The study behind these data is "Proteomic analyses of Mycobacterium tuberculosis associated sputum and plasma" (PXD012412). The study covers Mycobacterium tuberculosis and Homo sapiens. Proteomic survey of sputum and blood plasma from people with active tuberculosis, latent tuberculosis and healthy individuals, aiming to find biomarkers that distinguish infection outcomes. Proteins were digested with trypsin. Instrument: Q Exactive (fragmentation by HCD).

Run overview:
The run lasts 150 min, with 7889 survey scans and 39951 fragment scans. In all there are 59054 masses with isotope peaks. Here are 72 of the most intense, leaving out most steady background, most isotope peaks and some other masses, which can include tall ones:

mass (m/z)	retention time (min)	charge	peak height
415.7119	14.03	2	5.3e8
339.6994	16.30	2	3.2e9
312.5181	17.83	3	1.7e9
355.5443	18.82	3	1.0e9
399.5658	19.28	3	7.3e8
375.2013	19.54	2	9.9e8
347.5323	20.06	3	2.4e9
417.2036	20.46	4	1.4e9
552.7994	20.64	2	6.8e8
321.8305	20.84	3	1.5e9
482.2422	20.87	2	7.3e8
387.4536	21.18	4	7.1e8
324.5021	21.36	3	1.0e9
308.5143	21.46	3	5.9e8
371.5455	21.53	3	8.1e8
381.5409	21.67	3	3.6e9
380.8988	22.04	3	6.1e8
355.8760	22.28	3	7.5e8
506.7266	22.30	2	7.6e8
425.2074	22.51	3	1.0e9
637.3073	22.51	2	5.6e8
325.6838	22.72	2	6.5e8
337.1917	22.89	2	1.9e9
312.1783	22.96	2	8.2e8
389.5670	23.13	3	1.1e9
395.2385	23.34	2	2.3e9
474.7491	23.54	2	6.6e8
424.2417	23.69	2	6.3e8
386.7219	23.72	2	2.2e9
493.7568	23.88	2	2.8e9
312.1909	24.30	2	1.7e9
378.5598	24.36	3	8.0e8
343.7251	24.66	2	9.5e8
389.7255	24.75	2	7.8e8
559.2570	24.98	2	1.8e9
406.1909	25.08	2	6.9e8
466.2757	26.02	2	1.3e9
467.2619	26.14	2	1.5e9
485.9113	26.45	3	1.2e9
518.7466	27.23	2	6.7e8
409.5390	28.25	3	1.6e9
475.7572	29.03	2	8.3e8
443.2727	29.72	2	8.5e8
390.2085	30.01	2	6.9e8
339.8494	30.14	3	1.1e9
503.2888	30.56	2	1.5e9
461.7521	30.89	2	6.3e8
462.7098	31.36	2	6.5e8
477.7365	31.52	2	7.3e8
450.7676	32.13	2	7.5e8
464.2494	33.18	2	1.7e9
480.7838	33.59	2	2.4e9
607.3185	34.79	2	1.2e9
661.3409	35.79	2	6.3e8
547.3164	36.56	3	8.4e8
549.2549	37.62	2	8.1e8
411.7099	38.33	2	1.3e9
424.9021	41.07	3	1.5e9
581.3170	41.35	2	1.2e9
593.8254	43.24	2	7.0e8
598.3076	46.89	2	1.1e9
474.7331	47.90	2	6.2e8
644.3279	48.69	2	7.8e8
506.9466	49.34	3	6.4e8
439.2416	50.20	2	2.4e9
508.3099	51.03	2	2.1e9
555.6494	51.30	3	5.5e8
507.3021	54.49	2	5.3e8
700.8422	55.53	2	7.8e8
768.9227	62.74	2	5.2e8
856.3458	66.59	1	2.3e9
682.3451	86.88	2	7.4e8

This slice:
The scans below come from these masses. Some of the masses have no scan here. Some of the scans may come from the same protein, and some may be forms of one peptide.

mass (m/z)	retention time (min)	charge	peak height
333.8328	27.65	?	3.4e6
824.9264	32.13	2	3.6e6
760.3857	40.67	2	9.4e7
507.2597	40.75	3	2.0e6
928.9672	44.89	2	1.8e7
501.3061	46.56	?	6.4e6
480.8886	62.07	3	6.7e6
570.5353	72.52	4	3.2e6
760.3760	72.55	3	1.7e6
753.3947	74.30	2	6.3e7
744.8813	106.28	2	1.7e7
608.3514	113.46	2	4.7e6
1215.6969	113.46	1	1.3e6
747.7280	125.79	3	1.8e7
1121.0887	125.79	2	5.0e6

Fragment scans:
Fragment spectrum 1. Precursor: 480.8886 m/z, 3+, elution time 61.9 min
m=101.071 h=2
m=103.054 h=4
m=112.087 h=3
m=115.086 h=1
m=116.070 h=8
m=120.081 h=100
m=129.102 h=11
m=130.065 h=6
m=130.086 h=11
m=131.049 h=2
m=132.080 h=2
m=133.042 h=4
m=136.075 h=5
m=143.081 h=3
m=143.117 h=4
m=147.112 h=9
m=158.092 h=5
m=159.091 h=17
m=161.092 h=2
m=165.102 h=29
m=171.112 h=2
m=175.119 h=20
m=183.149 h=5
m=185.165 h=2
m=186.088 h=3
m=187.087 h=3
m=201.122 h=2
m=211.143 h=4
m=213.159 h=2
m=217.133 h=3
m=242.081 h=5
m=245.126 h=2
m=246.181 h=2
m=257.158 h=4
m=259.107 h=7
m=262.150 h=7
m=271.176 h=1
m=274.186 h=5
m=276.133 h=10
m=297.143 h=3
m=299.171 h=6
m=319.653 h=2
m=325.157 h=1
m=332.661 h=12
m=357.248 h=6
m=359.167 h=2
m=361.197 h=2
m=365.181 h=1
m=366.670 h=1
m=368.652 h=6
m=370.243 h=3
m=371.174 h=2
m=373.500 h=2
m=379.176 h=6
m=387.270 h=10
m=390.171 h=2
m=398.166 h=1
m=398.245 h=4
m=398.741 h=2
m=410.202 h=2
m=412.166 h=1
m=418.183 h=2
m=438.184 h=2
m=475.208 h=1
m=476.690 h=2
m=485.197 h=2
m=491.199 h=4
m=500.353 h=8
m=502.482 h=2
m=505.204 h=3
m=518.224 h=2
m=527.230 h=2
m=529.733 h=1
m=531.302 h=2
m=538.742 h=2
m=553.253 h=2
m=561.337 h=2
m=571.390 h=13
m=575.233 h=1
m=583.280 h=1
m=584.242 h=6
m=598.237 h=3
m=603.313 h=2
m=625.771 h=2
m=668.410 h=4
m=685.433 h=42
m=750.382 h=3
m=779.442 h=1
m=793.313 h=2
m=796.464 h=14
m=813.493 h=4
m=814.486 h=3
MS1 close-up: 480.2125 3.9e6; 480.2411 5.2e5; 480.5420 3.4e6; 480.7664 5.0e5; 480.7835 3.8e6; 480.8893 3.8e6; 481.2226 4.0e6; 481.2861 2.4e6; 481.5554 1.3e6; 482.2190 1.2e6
Peak identities: -
Best candidate: unknown

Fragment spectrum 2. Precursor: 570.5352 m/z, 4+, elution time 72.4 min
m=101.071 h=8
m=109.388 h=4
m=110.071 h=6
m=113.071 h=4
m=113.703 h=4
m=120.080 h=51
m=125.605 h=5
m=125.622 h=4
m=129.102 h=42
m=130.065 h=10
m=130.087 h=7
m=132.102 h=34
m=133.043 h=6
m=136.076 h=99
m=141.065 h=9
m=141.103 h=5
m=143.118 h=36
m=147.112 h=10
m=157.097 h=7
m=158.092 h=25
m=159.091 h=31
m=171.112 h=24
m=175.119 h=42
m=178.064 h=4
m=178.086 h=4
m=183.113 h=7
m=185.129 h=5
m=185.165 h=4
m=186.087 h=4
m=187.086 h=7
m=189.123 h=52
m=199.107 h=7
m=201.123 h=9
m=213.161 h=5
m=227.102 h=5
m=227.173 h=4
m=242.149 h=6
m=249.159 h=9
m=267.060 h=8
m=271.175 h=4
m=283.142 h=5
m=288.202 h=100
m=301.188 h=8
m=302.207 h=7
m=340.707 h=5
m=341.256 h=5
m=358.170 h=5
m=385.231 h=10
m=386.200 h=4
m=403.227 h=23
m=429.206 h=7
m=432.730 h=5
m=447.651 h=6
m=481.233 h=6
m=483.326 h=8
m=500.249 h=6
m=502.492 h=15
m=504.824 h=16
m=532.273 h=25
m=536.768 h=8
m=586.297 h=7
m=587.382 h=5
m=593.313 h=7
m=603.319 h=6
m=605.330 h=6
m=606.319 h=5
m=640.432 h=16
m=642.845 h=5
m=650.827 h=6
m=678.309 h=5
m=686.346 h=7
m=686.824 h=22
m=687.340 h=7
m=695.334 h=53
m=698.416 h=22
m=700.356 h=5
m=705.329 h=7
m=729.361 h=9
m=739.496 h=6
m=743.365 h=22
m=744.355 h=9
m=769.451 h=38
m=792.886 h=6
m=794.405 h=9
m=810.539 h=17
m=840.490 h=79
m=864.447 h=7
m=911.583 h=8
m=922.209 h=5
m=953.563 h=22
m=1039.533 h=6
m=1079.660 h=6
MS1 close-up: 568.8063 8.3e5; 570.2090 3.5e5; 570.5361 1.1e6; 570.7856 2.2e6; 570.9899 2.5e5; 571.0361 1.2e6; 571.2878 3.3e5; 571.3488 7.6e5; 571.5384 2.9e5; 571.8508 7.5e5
Peak identities: y2 (288.202); imm Y (136.076); y5 (695.334); y1 (175.119); a2 (158.092); y4 (532.273); y3 (403.227); b13^2 (743.365); b12^2 (686.824); y6 (794.405); imm Q (101.071); b14^2 (792.886); b11^2 (603.319); y5-NH3 (678.309); internal-VLK (341.256); b2 (186.087); y2-NH3 (271.175); y3-NH3 (386.200)
Best candidate: NADLQVLKPEPELVYEDLR with a calcium ion in place of two protons (+37.947 Da); the site is not settled
Posterior probability: 0.90
From: Polymeric immunoglobulin receptor (PIGR, P01833)

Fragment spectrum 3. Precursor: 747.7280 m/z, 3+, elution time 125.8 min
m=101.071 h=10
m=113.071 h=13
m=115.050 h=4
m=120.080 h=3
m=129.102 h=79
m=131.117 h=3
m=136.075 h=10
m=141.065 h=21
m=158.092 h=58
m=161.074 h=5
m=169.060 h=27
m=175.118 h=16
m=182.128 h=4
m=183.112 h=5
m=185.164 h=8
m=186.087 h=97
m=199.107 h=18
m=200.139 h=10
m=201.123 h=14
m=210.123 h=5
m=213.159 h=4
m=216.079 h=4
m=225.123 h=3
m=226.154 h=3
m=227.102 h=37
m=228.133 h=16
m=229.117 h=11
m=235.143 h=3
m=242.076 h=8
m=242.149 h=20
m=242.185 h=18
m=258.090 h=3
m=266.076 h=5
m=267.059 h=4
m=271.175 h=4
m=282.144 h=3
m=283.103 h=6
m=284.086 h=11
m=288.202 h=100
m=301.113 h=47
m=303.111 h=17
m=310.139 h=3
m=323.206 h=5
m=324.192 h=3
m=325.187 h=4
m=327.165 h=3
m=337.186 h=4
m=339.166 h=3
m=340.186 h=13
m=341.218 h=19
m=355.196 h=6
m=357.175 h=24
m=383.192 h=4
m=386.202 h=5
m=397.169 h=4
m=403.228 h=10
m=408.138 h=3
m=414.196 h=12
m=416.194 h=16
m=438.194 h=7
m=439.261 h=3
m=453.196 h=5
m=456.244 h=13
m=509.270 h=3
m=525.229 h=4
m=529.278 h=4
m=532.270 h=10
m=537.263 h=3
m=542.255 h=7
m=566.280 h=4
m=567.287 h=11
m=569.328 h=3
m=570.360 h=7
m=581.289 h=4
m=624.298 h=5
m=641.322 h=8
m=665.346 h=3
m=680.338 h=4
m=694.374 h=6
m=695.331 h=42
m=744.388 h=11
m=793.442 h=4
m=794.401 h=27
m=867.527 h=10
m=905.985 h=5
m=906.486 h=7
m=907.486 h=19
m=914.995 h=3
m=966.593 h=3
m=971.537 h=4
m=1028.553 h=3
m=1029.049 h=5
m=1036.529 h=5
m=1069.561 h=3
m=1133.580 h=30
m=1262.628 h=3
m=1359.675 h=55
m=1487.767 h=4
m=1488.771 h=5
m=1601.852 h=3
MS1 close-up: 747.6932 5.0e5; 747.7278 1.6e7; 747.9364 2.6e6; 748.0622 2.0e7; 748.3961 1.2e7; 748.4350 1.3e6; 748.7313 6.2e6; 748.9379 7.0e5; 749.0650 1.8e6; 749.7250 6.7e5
Against scan 2, this peptide measures about 37.95 Da lighter. Recurring here: that scan's b2, y1, y2, y3, y4, y5 and y6.
Peak identities: y2 (288.202); b2 (186.087); a2 (158.092); y11 (1359.675); b3 (301.113); y5 (695.331); internal-PE (227.102); y9 (1133.580); b2-NH3 (169.060); y6 (794.401); internal-DLQ (357.175); internal-LQ (242.149); internal-LQV (341.218); y7 (907.486); internal-LK (242.185); internal-PE-CO (199.107); y1 (175.118); internal-QV (228.133); internal-DL-CO (201.123); internal-DLQV (456.244); internal-PEL (340.186); b4 (414.196); internal-DL (229.117); y12^2 (744.388); b3-NH3 (284.086); imm Q (101.071); internal-QV-CO (200.139); y4 (532.270); y3 (403.228); imm Y (136.075); b6 (641.322); internal-VL-CO (185.164); b5 (542.255); y15-NH3^2 iso1 (906.486); b3-H2O (283.103); internal-KPE (355.196); y12 iso1 (1488.771); y17^2 iso1 (1029.049); y8 (1036.529); internal-PEPE (453.196); y15-NH3^2 (905.985); y3-NH3 (386.202); b6-NH3 (624.298); y12 (1487.767); internal-KPE-H2O (337.186); internal-PEPEL (566.280); internal-VL (213.159); y11^2 (680.338); b5-NH3 (525.229); y2-NH3 (271.175); b4-NH3 (397.169); internal-KP (226.154); internal-YED (408.138); internal-PEPELV (665.346); y5-H2O^2 (339.166); y10 (1262.628); y17^2 (1028.553)
Best candidate: NADLQVLKPEPELVYEDLR
Posterior probability: 0.99
From: Polymeric immunoglobulin receptor (PIGR, P01833)

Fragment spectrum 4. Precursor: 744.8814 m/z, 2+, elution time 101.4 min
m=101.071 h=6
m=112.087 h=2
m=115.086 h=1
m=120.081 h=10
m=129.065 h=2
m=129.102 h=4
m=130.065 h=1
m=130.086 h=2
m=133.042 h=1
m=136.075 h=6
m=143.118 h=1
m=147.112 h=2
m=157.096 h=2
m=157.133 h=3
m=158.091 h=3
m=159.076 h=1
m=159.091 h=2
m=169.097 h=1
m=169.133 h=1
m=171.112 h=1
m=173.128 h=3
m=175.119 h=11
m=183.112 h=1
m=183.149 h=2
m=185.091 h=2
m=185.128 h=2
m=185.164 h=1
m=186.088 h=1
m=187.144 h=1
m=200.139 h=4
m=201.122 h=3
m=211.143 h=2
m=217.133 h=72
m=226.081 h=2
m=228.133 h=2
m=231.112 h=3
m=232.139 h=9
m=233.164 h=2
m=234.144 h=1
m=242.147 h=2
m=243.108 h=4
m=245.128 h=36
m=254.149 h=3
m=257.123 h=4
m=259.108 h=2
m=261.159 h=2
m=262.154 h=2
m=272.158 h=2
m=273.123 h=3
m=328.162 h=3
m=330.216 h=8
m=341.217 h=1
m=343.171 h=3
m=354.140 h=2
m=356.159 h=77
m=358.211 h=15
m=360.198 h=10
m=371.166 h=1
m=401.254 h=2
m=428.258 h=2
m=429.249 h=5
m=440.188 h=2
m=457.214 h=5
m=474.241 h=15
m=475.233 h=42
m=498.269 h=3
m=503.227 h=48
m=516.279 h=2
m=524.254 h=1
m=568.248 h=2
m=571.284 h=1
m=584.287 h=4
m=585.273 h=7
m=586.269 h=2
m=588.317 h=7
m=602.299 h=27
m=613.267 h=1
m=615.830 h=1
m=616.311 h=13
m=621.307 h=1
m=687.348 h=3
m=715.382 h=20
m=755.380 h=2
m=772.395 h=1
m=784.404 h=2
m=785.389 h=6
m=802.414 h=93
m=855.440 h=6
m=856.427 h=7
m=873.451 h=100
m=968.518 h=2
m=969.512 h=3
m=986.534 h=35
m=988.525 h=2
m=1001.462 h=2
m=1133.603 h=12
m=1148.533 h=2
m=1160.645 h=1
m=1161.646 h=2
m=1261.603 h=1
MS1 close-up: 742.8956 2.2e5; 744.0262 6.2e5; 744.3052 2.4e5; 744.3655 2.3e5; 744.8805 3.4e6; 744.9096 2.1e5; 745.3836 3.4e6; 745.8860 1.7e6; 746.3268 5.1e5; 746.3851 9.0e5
Peak identities: y8 (873.451); y7 (802.414); b3 (356.159); internal-FP-CO (217.133); b4 (503.227); a4 (475.233); internal-FP (245.128); y9 (986.534); y5 (602.299); y6 (715.382); y4 (474.241); internal-PFL (358.211); b5 (616.311); y10 (1133.603); y1 (175.119); imm F (120.081); y3 (360.198); y2 (232.139); a5 (588.317); y5-NH3 (585.273); y8-NH3 (856.427); y8-H2O (855.440); imm Q (101.071); y7-NH3 (785.389); y4-NH3 (457.214); internal-PFLA (429.249); internal-QN (243.108); a2 (231.112); y3-NH3 (343.171); internal-LAS-H2O (254.149); y1-NH3 (158.091); y9-NH3 (969.512); internal-SI-CO (173.128); internal-SI (201.122); a3 (328.162); internal-LA-CO (157.133); b6 (687.348); y9-H2O (968.518); internal-LA (185.128); y7-H2O (784.404); internal-FL-CO (233.164); internal-IQ (242.147); b2 (259.108); internal-FL (261.159); internal-PFLAS (516.279); internal-LAS (272.158); imm R-NH3 (112.087); internal-QNQ (371.166); internal-AS (159.076); internal-QG (186.088); y11^2 (615.830); internal-SI-H2O (183.112)
Best candidate: [-17.0265]-QFPFLASIQNQGR
Posterior probability: 0.99
From: Azurocidin (AZU1, P20160)

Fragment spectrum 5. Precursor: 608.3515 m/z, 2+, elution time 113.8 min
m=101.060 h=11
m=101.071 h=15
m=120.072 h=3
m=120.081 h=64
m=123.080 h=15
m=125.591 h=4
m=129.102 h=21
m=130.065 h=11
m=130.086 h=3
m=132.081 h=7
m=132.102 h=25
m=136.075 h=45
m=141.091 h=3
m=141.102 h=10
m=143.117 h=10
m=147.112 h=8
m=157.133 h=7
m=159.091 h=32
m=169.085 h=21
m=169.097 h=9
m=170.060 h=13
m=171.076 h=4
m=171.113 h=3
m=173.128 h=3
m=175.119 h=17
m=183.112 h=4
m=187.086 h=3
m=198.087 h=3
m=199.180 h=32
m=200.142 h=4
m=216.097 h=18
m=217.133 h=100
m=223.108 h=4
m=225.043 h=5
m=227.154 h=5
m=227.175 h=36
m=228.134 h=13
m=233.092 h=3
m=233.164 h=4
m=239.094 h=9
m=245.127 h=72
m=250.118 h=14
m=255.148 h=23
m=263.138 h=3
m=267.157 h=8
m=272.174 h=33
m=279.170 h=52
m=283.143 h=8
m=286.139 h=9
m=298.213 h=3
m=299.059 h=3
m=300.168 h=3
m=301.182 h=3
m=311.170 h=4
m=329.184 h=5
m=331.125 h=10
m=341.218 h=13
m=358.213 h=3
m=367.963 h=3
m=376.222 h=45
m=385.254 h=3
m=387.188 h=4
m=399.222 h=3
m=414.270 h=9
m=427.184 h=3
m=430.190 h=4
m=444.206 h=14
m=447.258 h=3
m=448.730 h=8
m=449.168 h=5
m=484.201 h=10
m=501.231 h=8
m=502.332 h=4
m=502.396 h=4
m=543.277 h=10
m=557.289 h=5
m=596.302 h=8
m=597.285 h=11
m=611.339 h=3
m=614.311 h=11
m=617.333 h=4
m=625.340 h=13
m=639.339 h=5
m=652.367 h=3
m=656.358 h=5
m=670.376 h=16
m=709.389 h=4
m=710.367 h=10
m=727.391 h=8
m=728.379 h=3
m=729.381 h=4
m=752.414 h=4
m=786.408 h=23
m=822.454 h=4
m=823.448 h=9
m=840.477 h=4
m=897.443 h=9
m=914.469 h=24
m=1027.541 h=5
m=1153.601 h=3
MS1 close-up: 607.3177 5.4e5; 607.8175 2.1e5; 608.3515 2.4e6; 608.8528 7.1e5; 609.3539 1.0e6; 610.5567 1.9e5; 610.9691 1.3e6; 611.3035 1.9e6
Peak identities: imm F (120.081); y2 (279.170); y3 (376.222); b2 (227.175); a2 (199.180); y1 (132.102); b6 (670.376); internal-LNTD (444.206); internal-LLN (341.218); internal-NTD (331.125); internal-DVA (286.139); b8-NH3 (823.448); internal-LNT (329.184); internal-NTDV (430.190); b7-NH3 (752.414); internal-LNT-H2O (311.170); internal-TDVA (387.188); b8 (840.477); y3-H2O (358.213); y4 (447.258); b6-H2O (652.367)
Best candidate: ILLNTDVAPFI
Posterior probability: 0.99
From: Protein LEG1 homolog (LEG1, Q6P5S2)

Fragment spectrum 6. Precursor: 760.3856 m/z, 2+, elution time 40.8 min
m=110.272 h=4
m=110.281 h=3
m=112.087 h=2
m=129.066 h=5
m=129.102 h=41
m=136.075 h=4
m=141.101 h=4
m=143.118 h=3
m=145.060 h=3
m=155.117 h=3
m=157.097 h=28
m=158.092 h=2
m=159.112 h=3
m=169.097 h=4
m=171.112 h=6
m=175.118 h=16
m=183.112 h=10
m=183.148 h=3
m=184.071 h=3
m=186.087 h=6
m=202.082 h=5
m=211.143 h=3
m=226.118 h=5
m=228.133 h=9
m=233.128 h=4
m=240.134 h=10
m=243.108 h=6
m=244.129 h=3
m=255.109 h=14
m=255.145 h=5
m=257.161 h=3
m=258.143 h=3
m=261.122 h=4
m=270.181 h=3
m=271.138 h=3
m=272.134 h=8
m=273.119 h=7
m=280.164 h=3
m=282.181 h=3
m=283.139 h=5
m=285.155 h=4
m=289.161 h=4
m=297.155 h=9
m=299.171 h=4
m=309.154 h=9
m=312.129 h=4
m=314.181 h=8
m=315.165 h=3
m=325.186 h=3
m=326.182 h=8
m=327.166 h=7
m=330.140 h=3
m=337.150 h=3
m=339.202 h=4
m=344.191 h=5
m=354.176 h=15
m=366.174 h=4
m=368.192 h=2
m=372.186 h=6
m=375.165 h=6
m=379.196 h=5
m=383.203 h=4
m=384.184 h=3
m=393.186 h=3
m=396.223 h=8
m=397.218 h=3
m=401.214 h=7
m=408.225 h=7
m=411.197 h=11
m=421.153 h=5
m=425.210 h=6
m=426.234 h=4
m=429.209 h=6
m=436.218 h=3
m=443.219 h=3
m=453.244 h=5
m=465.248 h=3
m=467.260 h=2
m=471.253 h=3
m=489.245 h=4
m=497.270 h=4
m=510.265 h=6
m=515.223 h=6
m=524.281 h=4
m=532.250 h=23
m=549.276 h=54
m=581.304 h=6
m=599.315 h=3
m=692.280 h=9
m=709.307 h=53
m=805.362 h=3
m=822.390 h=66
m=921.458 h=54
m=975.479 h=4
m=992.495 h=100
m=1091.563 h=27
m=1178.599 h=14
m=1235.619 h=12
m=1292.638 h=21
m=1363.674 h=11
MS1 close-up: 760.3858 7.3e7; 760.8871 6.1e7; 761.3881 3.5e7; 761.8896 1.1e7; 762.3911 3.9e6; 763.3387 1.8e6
Peak identities: y8 (992.495); y6 (822.390); y4 (549.276); y7 (921.458); y5 (709.307); a2 (129.102); b2 (157.097); y9 (1091.563); y4-NH3 (532.250); y12 (1292.638); y1 (175.118); y10 (1178.599); y11 (1235.619); y13 (1363.674); b6-H2O (411.197); internal-SVA-H2O (240.134); b3 (228.133); y5-NH3 (692.280); y2-NH3 (272.134); a6 (401.214); internal-AGGS (273.119); internal-VA (171.112); internal-AGG (186.087); b7-H2O (510.265); b6 (429.209); internal-PYN (375.165); b8-H2O (581.304); internal-AG (129.066); internal-GSV-H2O (226.118); internal-C[+57.0215]PY (421.153); internal-GGS (202.082); y2 (289.161); internal-PY-CO (233.128); internal-PY (261.122); b4 (285.155); imm Y (136.075); internal-VA-CO (143.118); internal-GGS-H2O (184.071); y6-NH3 (805.362); internal-VAV (270.181); b8 (599.315); internal-GS (145.060); internal-SVA (258.143); internal-GSV (244.129); a4 (257.161); internal-GSVA (315.165); y1-NH3 (158.092); imm R-NH3 (112.087)
Best candidate: GVAGGSVAVLC[+57.0215]PYNR
Posterior probability: 0.99
From: Polymeric immunoglobulin receptor (PIGR, P01833)

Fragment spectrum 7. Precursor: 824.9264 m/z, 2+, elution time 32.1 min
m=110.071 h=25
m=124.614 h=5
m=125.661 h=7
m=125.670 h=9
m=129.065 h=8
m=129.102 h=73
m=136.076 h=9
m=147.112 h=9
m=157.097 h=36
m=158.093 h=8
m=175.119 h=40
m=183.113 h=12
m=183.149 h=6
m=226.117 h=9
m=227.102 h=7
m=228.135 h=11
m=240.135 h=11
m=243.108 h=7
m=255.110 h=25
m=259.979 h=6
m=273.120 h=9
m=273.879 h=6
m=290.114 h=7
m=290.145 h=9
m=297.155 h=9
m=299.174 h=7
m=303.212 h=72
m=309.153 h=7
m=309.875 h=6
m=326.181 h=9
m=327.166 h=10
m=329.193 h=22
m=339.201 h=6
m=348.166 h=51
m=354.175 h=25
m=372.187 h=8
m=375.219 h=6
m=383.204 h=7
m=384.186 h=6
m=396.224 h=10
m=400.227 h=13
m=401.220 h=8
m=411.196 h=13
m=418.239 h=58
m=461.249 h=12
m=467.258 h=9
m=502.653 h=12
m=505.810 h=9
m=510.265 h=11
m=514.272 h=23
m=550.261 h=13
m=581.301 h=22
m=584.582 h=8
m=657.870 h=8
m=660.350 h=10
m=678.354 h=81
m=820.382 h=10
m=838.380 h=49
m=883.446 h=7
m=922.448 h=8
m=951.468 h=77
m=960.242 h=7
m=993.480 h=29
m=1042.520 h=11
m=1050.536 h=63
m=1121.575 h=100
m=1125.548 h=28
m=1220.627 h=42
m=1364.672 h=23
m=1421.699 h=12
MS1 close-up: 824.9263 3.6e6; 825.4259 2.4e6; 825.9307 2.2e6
Relative to scan 6, this peptide measures about 129.08 Da heavier. Shared peaks include scan 6's b2 and b3. Shifted by that mass: scan 6's y2 to 418.239 (y3 here), y4 to 678.354 (y5 here), y5 to 838.380 (y6 here), y6 to 951.468 (y7 here), y7 to 1050.536 (y8 here).
Peak identities: y9 (1121.575); y5 (678.354); y7 (951.468); a2 (129.102); y2 (303.212); y8 (1050.536); y3 (418.239); y6 (838.380); y10 (1220.627); b2 (157.097); y4 (581.301); y3-H2O (400.227); b6-H2O (411.196); y13 (1421.699); b7-H2O (510.265); b3 (228.135); y1 (147.112); internal-AGGS (273.120); imm Y (136.076); internal-AG (129.065)
Best candidate: GVAGGSVAVLC[+57.0215]PYN[+0.9840]RK
Posterior probability: 0.80
Close rivals: GVAGGSVAVLC[+57.0215]PYNR[+0.9840]K (0.20)
Same sequence; the site is what is uncertain.
From: Polymeric immunoglobulin receptor (PIGR, P01833)

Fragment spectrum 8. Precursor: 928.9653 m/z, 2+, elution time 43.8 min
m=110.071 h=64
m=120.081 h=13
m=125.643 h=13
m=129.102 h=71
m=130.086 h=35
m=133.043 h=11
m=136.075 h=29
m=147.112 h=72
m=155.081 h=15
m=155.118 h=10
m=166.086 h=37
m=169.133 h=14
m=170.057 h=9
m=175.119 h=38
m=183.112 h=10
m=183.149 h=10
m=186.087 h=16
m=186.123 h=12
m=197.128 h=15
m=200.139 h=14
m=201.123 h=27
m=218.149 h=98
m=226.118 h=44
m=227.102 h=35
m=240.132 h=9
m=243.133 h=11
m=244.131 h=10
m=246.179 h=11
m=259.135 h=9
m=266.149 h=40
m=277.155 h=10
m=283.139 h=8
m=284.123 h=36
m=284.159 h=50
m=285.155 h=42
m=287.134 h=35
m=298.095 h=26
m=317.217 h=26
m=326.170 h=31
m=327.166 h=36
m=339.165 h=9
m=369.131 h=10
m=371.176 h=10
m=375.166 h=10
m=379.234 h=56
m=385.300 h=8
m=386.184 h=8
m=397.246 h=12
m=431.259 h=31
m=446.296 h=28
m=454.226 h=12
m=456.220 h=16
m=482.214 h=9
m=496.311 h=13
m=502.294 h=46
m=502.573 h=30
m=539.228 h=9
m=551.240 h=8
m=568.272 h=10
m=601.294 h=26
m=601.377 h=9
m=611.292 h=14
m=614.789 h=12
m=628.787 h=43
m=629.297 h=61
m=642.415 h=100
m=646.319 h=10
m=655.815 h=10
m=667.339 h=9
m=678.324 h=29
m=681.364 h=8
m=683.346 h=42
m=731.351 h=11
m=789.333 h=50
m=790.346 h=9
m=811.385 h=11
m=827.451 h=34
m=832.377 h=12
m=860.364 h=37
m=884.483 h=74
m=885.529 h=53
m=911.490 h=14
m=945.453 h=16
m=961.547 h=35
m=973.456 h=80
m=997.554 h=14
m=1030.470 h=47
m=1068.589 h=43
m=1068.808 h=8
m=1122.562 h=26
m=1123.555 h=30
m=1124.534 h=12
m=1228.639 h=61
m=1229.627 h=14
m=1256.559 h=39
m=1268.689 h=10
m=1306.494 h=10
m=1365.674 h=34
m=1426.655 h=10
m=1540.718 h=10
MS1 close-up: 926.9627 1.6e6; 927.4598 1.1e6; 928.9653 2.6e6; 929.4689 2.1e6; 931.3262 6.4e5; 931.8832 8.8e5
Peak identities: y2 (218.149); b9 (973.456); y9 (884.483); y1 (147.112); y1-H2O (129.102); imm H (110.071); y12 (1228.639); b6 (629.297); b7 (789.333); b10 (1030.470); y5 (502.294); b3-H2O (226.118); b12^2 (628.787); y11 (1068.589); y13^2 (683.346); internal-VAN (285.155); b12 (1256.559); b8 (860.364); internal-GPE (284.123); b4-H2O (327.166); internal-PE (227.102); y1-NH3 (130.086); y8 (827.451); y13 (1365.674); internal-PEV (326.170); y4 (431.259); b13^2 (678.324); y2-NH3 (201.123); y3 (317.217); internal-HC[+57.0215] (298.095); a9 (945.453); internal-AN (186.087); internal-GP (155.081); y2-H2O (200.139); y10 (997.554); b6-H2O (611.292); imm F (120.081); a8 (832.377); imm C(cam) (133.043); b16-H2O^2 (811.385); b3 (244.131); b14 (1426.655); internal-HC[+57.0215]A (369.131); b15 (1540.718); internal-HC[+57.0215]AL (482.214); y6 (601.377)
Best candidate: GSVTFHC[+57.0215]ALGPEVANVAK
Posterior probability: 0.99
From: Polymeric immunoglobulin receptor (PIGR, P01833)

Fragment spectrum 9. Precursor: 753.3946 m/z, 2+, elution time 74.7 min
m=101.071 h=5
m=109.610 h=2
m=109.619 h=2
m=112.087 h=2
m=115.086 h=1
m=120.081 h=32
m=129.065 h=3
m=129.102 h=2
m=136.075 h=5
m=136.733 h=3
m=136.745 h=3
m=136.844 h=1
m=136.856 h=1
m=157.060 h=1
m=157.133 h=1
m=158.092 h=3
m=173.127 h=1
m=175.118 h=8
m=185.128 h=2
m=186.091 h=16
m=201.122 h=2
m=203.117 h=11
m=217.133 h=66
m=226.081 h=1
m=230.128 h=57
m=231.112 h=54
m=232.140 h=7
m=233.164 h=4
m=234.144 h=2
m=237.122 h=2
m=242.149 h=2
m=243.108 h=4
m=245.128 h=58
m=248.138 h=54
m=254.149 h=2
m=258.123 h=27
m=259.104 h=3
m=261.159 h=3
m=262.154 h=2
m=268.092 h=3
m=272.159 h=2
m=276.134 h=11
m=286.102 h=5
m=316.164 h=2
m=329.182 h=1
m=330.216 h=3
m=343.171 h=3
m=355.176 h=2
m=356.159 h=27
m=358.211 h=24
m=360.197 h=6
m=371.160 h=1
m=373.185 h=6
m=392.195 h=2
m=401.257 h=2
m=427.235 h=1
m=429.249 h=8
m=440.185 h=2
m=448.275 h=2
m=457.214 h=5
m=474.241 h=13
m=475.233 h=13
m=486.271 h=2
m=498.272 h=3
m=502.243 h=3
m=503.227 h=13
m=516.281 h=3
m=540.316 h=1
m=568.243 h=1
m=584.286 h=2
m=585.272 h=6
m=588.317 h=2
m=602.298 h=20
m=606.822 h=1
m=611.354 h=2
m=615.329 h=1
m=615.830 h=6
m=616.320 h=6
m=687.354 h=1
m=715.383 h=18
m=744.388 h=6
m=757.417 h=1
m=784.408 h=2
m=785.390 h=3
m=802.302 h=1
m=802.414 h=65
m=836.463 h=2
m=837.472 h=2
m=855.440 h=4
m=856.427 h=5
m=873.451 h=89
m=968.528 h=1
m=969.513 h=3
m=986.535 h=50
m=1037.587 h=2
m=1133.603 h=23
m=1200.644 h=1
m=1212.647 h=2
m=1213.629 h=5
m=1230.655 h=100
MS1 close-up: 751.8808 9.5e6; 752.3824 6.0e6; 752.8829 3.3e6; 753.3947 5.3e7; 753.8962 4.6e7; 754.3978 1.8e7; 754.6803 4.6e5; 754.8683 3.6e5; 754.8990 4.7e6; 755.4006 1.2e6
Against scan 4, this peptide measures about 17.03 Da heavier. Recurring here: that scan's y4, y5, y6, y7, y8, y9, y10 and y11^2. Shifted by that mass: that scan's b2 to 276.134, b3 to 373.185.
Peak identities: y11 (1230.655); y8 (873.451); internal-FP-CO (217.133); y7 (802.414); internal-FP (245.128); a2 (248.138); y9 (986.535); imm F (120.081); b2-H2O (258.123); b3-NH3 (356.159); internal-PFL (358.211); y10 (1133.603); y5 (602.298); y6 (715.383); y4 (474.241); b4-NH3 (503.227); b2 (276.134); internal-PFLA (429.249); y1 (175.118); y2 (232.140); prec-H2O^2 (744.388); y3 (360.197); b3 (373.185); y11^2 (615.830); y5-NH3 (585.272); a1 (101.071); y11-NH3 (1213.629); y8-NH3 (856.427); y4-NH3 (457.214); internal-FL-CO (233.164); internal-QN (243.108); y8-H2O (855.440); b4-H2O (502.243); internal-PFLAS (516.281); b2-NH3 (259.104); y7-NH3 (785.390); y9-NH3 (969.513); y1-NH3 (158.092); internal-FL (261.159); y3-NH3 (343.171); internal-FPF (392.195); y11-H2O (1212.647); internal-IQ (242.149); internal-LAS-H2O (254.149); internal-SI (201.122); imm R-NH3 (112.087); b3-H2O (355.176); y7-H2O (784.408); internal-LAS (272.159); internal-LA (185.128); internal-SI-CO (173.127); y9-H2O (968.528); internal-LA-CO (157.133); b5-H2O (615.329); b6-NH3 (687.354); internal-SIQ (329.182); y11-H2O^2 (606.822)
Best candidate: QFPFLASIQNQGR
Posterior probability: 0.99
From: Azurocidin (AZU1, P20160)

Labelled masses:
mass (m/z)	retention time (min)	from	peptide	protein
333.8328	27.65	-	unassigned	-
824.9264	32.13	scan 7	GVAGGSVAVLC[+57.0215]PYN[+0.9840]RK (site uncertain)	PIGR
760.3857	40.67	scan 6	GVAGGSVAVLC[+57.0215]PYNR	PIGR
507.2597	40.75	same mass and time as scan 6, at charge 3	GVAGGSVAVLC[+57.0215]PYNR	PIGR
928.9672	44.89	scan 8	GSVTFHC[+57.0215]ALGPEVANVAK	PIGR
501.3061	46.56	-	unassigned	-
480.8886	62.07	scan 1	unassigned	-
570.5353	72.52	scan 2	NADLQVLKPEPELVYEDLR with a calcium ion in place of two protons (+37.947 Da); the site is not settled	PIGR
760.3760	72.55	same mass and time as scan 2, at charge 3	NADLQVLKPEPELVYEDLR and a calcium ion in place of two protons (+37.947 Da), position not fixed by the fragments	PIGR
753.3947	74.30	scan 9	QFPFLASIQNQGR	AZU1
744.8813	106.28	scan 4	[-17.0265]-QFPFLASIQNQGR	AZU1
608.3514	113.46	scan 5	ILLNTDVAPFI	LEG1
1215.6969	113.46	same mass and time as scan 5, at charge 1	ILLNTDVAPFI	LEG1
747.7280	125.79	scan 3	NADLQVLKPEPELVYEDLR	PIGR
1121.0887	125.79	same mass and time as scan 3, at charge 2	NADLQVLKPEPELVYEDLR	PIGR

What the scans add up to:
- Scans 2, 3, 6, 7 and 8: 4 peptides of Polymeric immunoglobulin receptor (PIGR, P01833). These scans cover residues 232-268 and 361-376 of its 764 residues.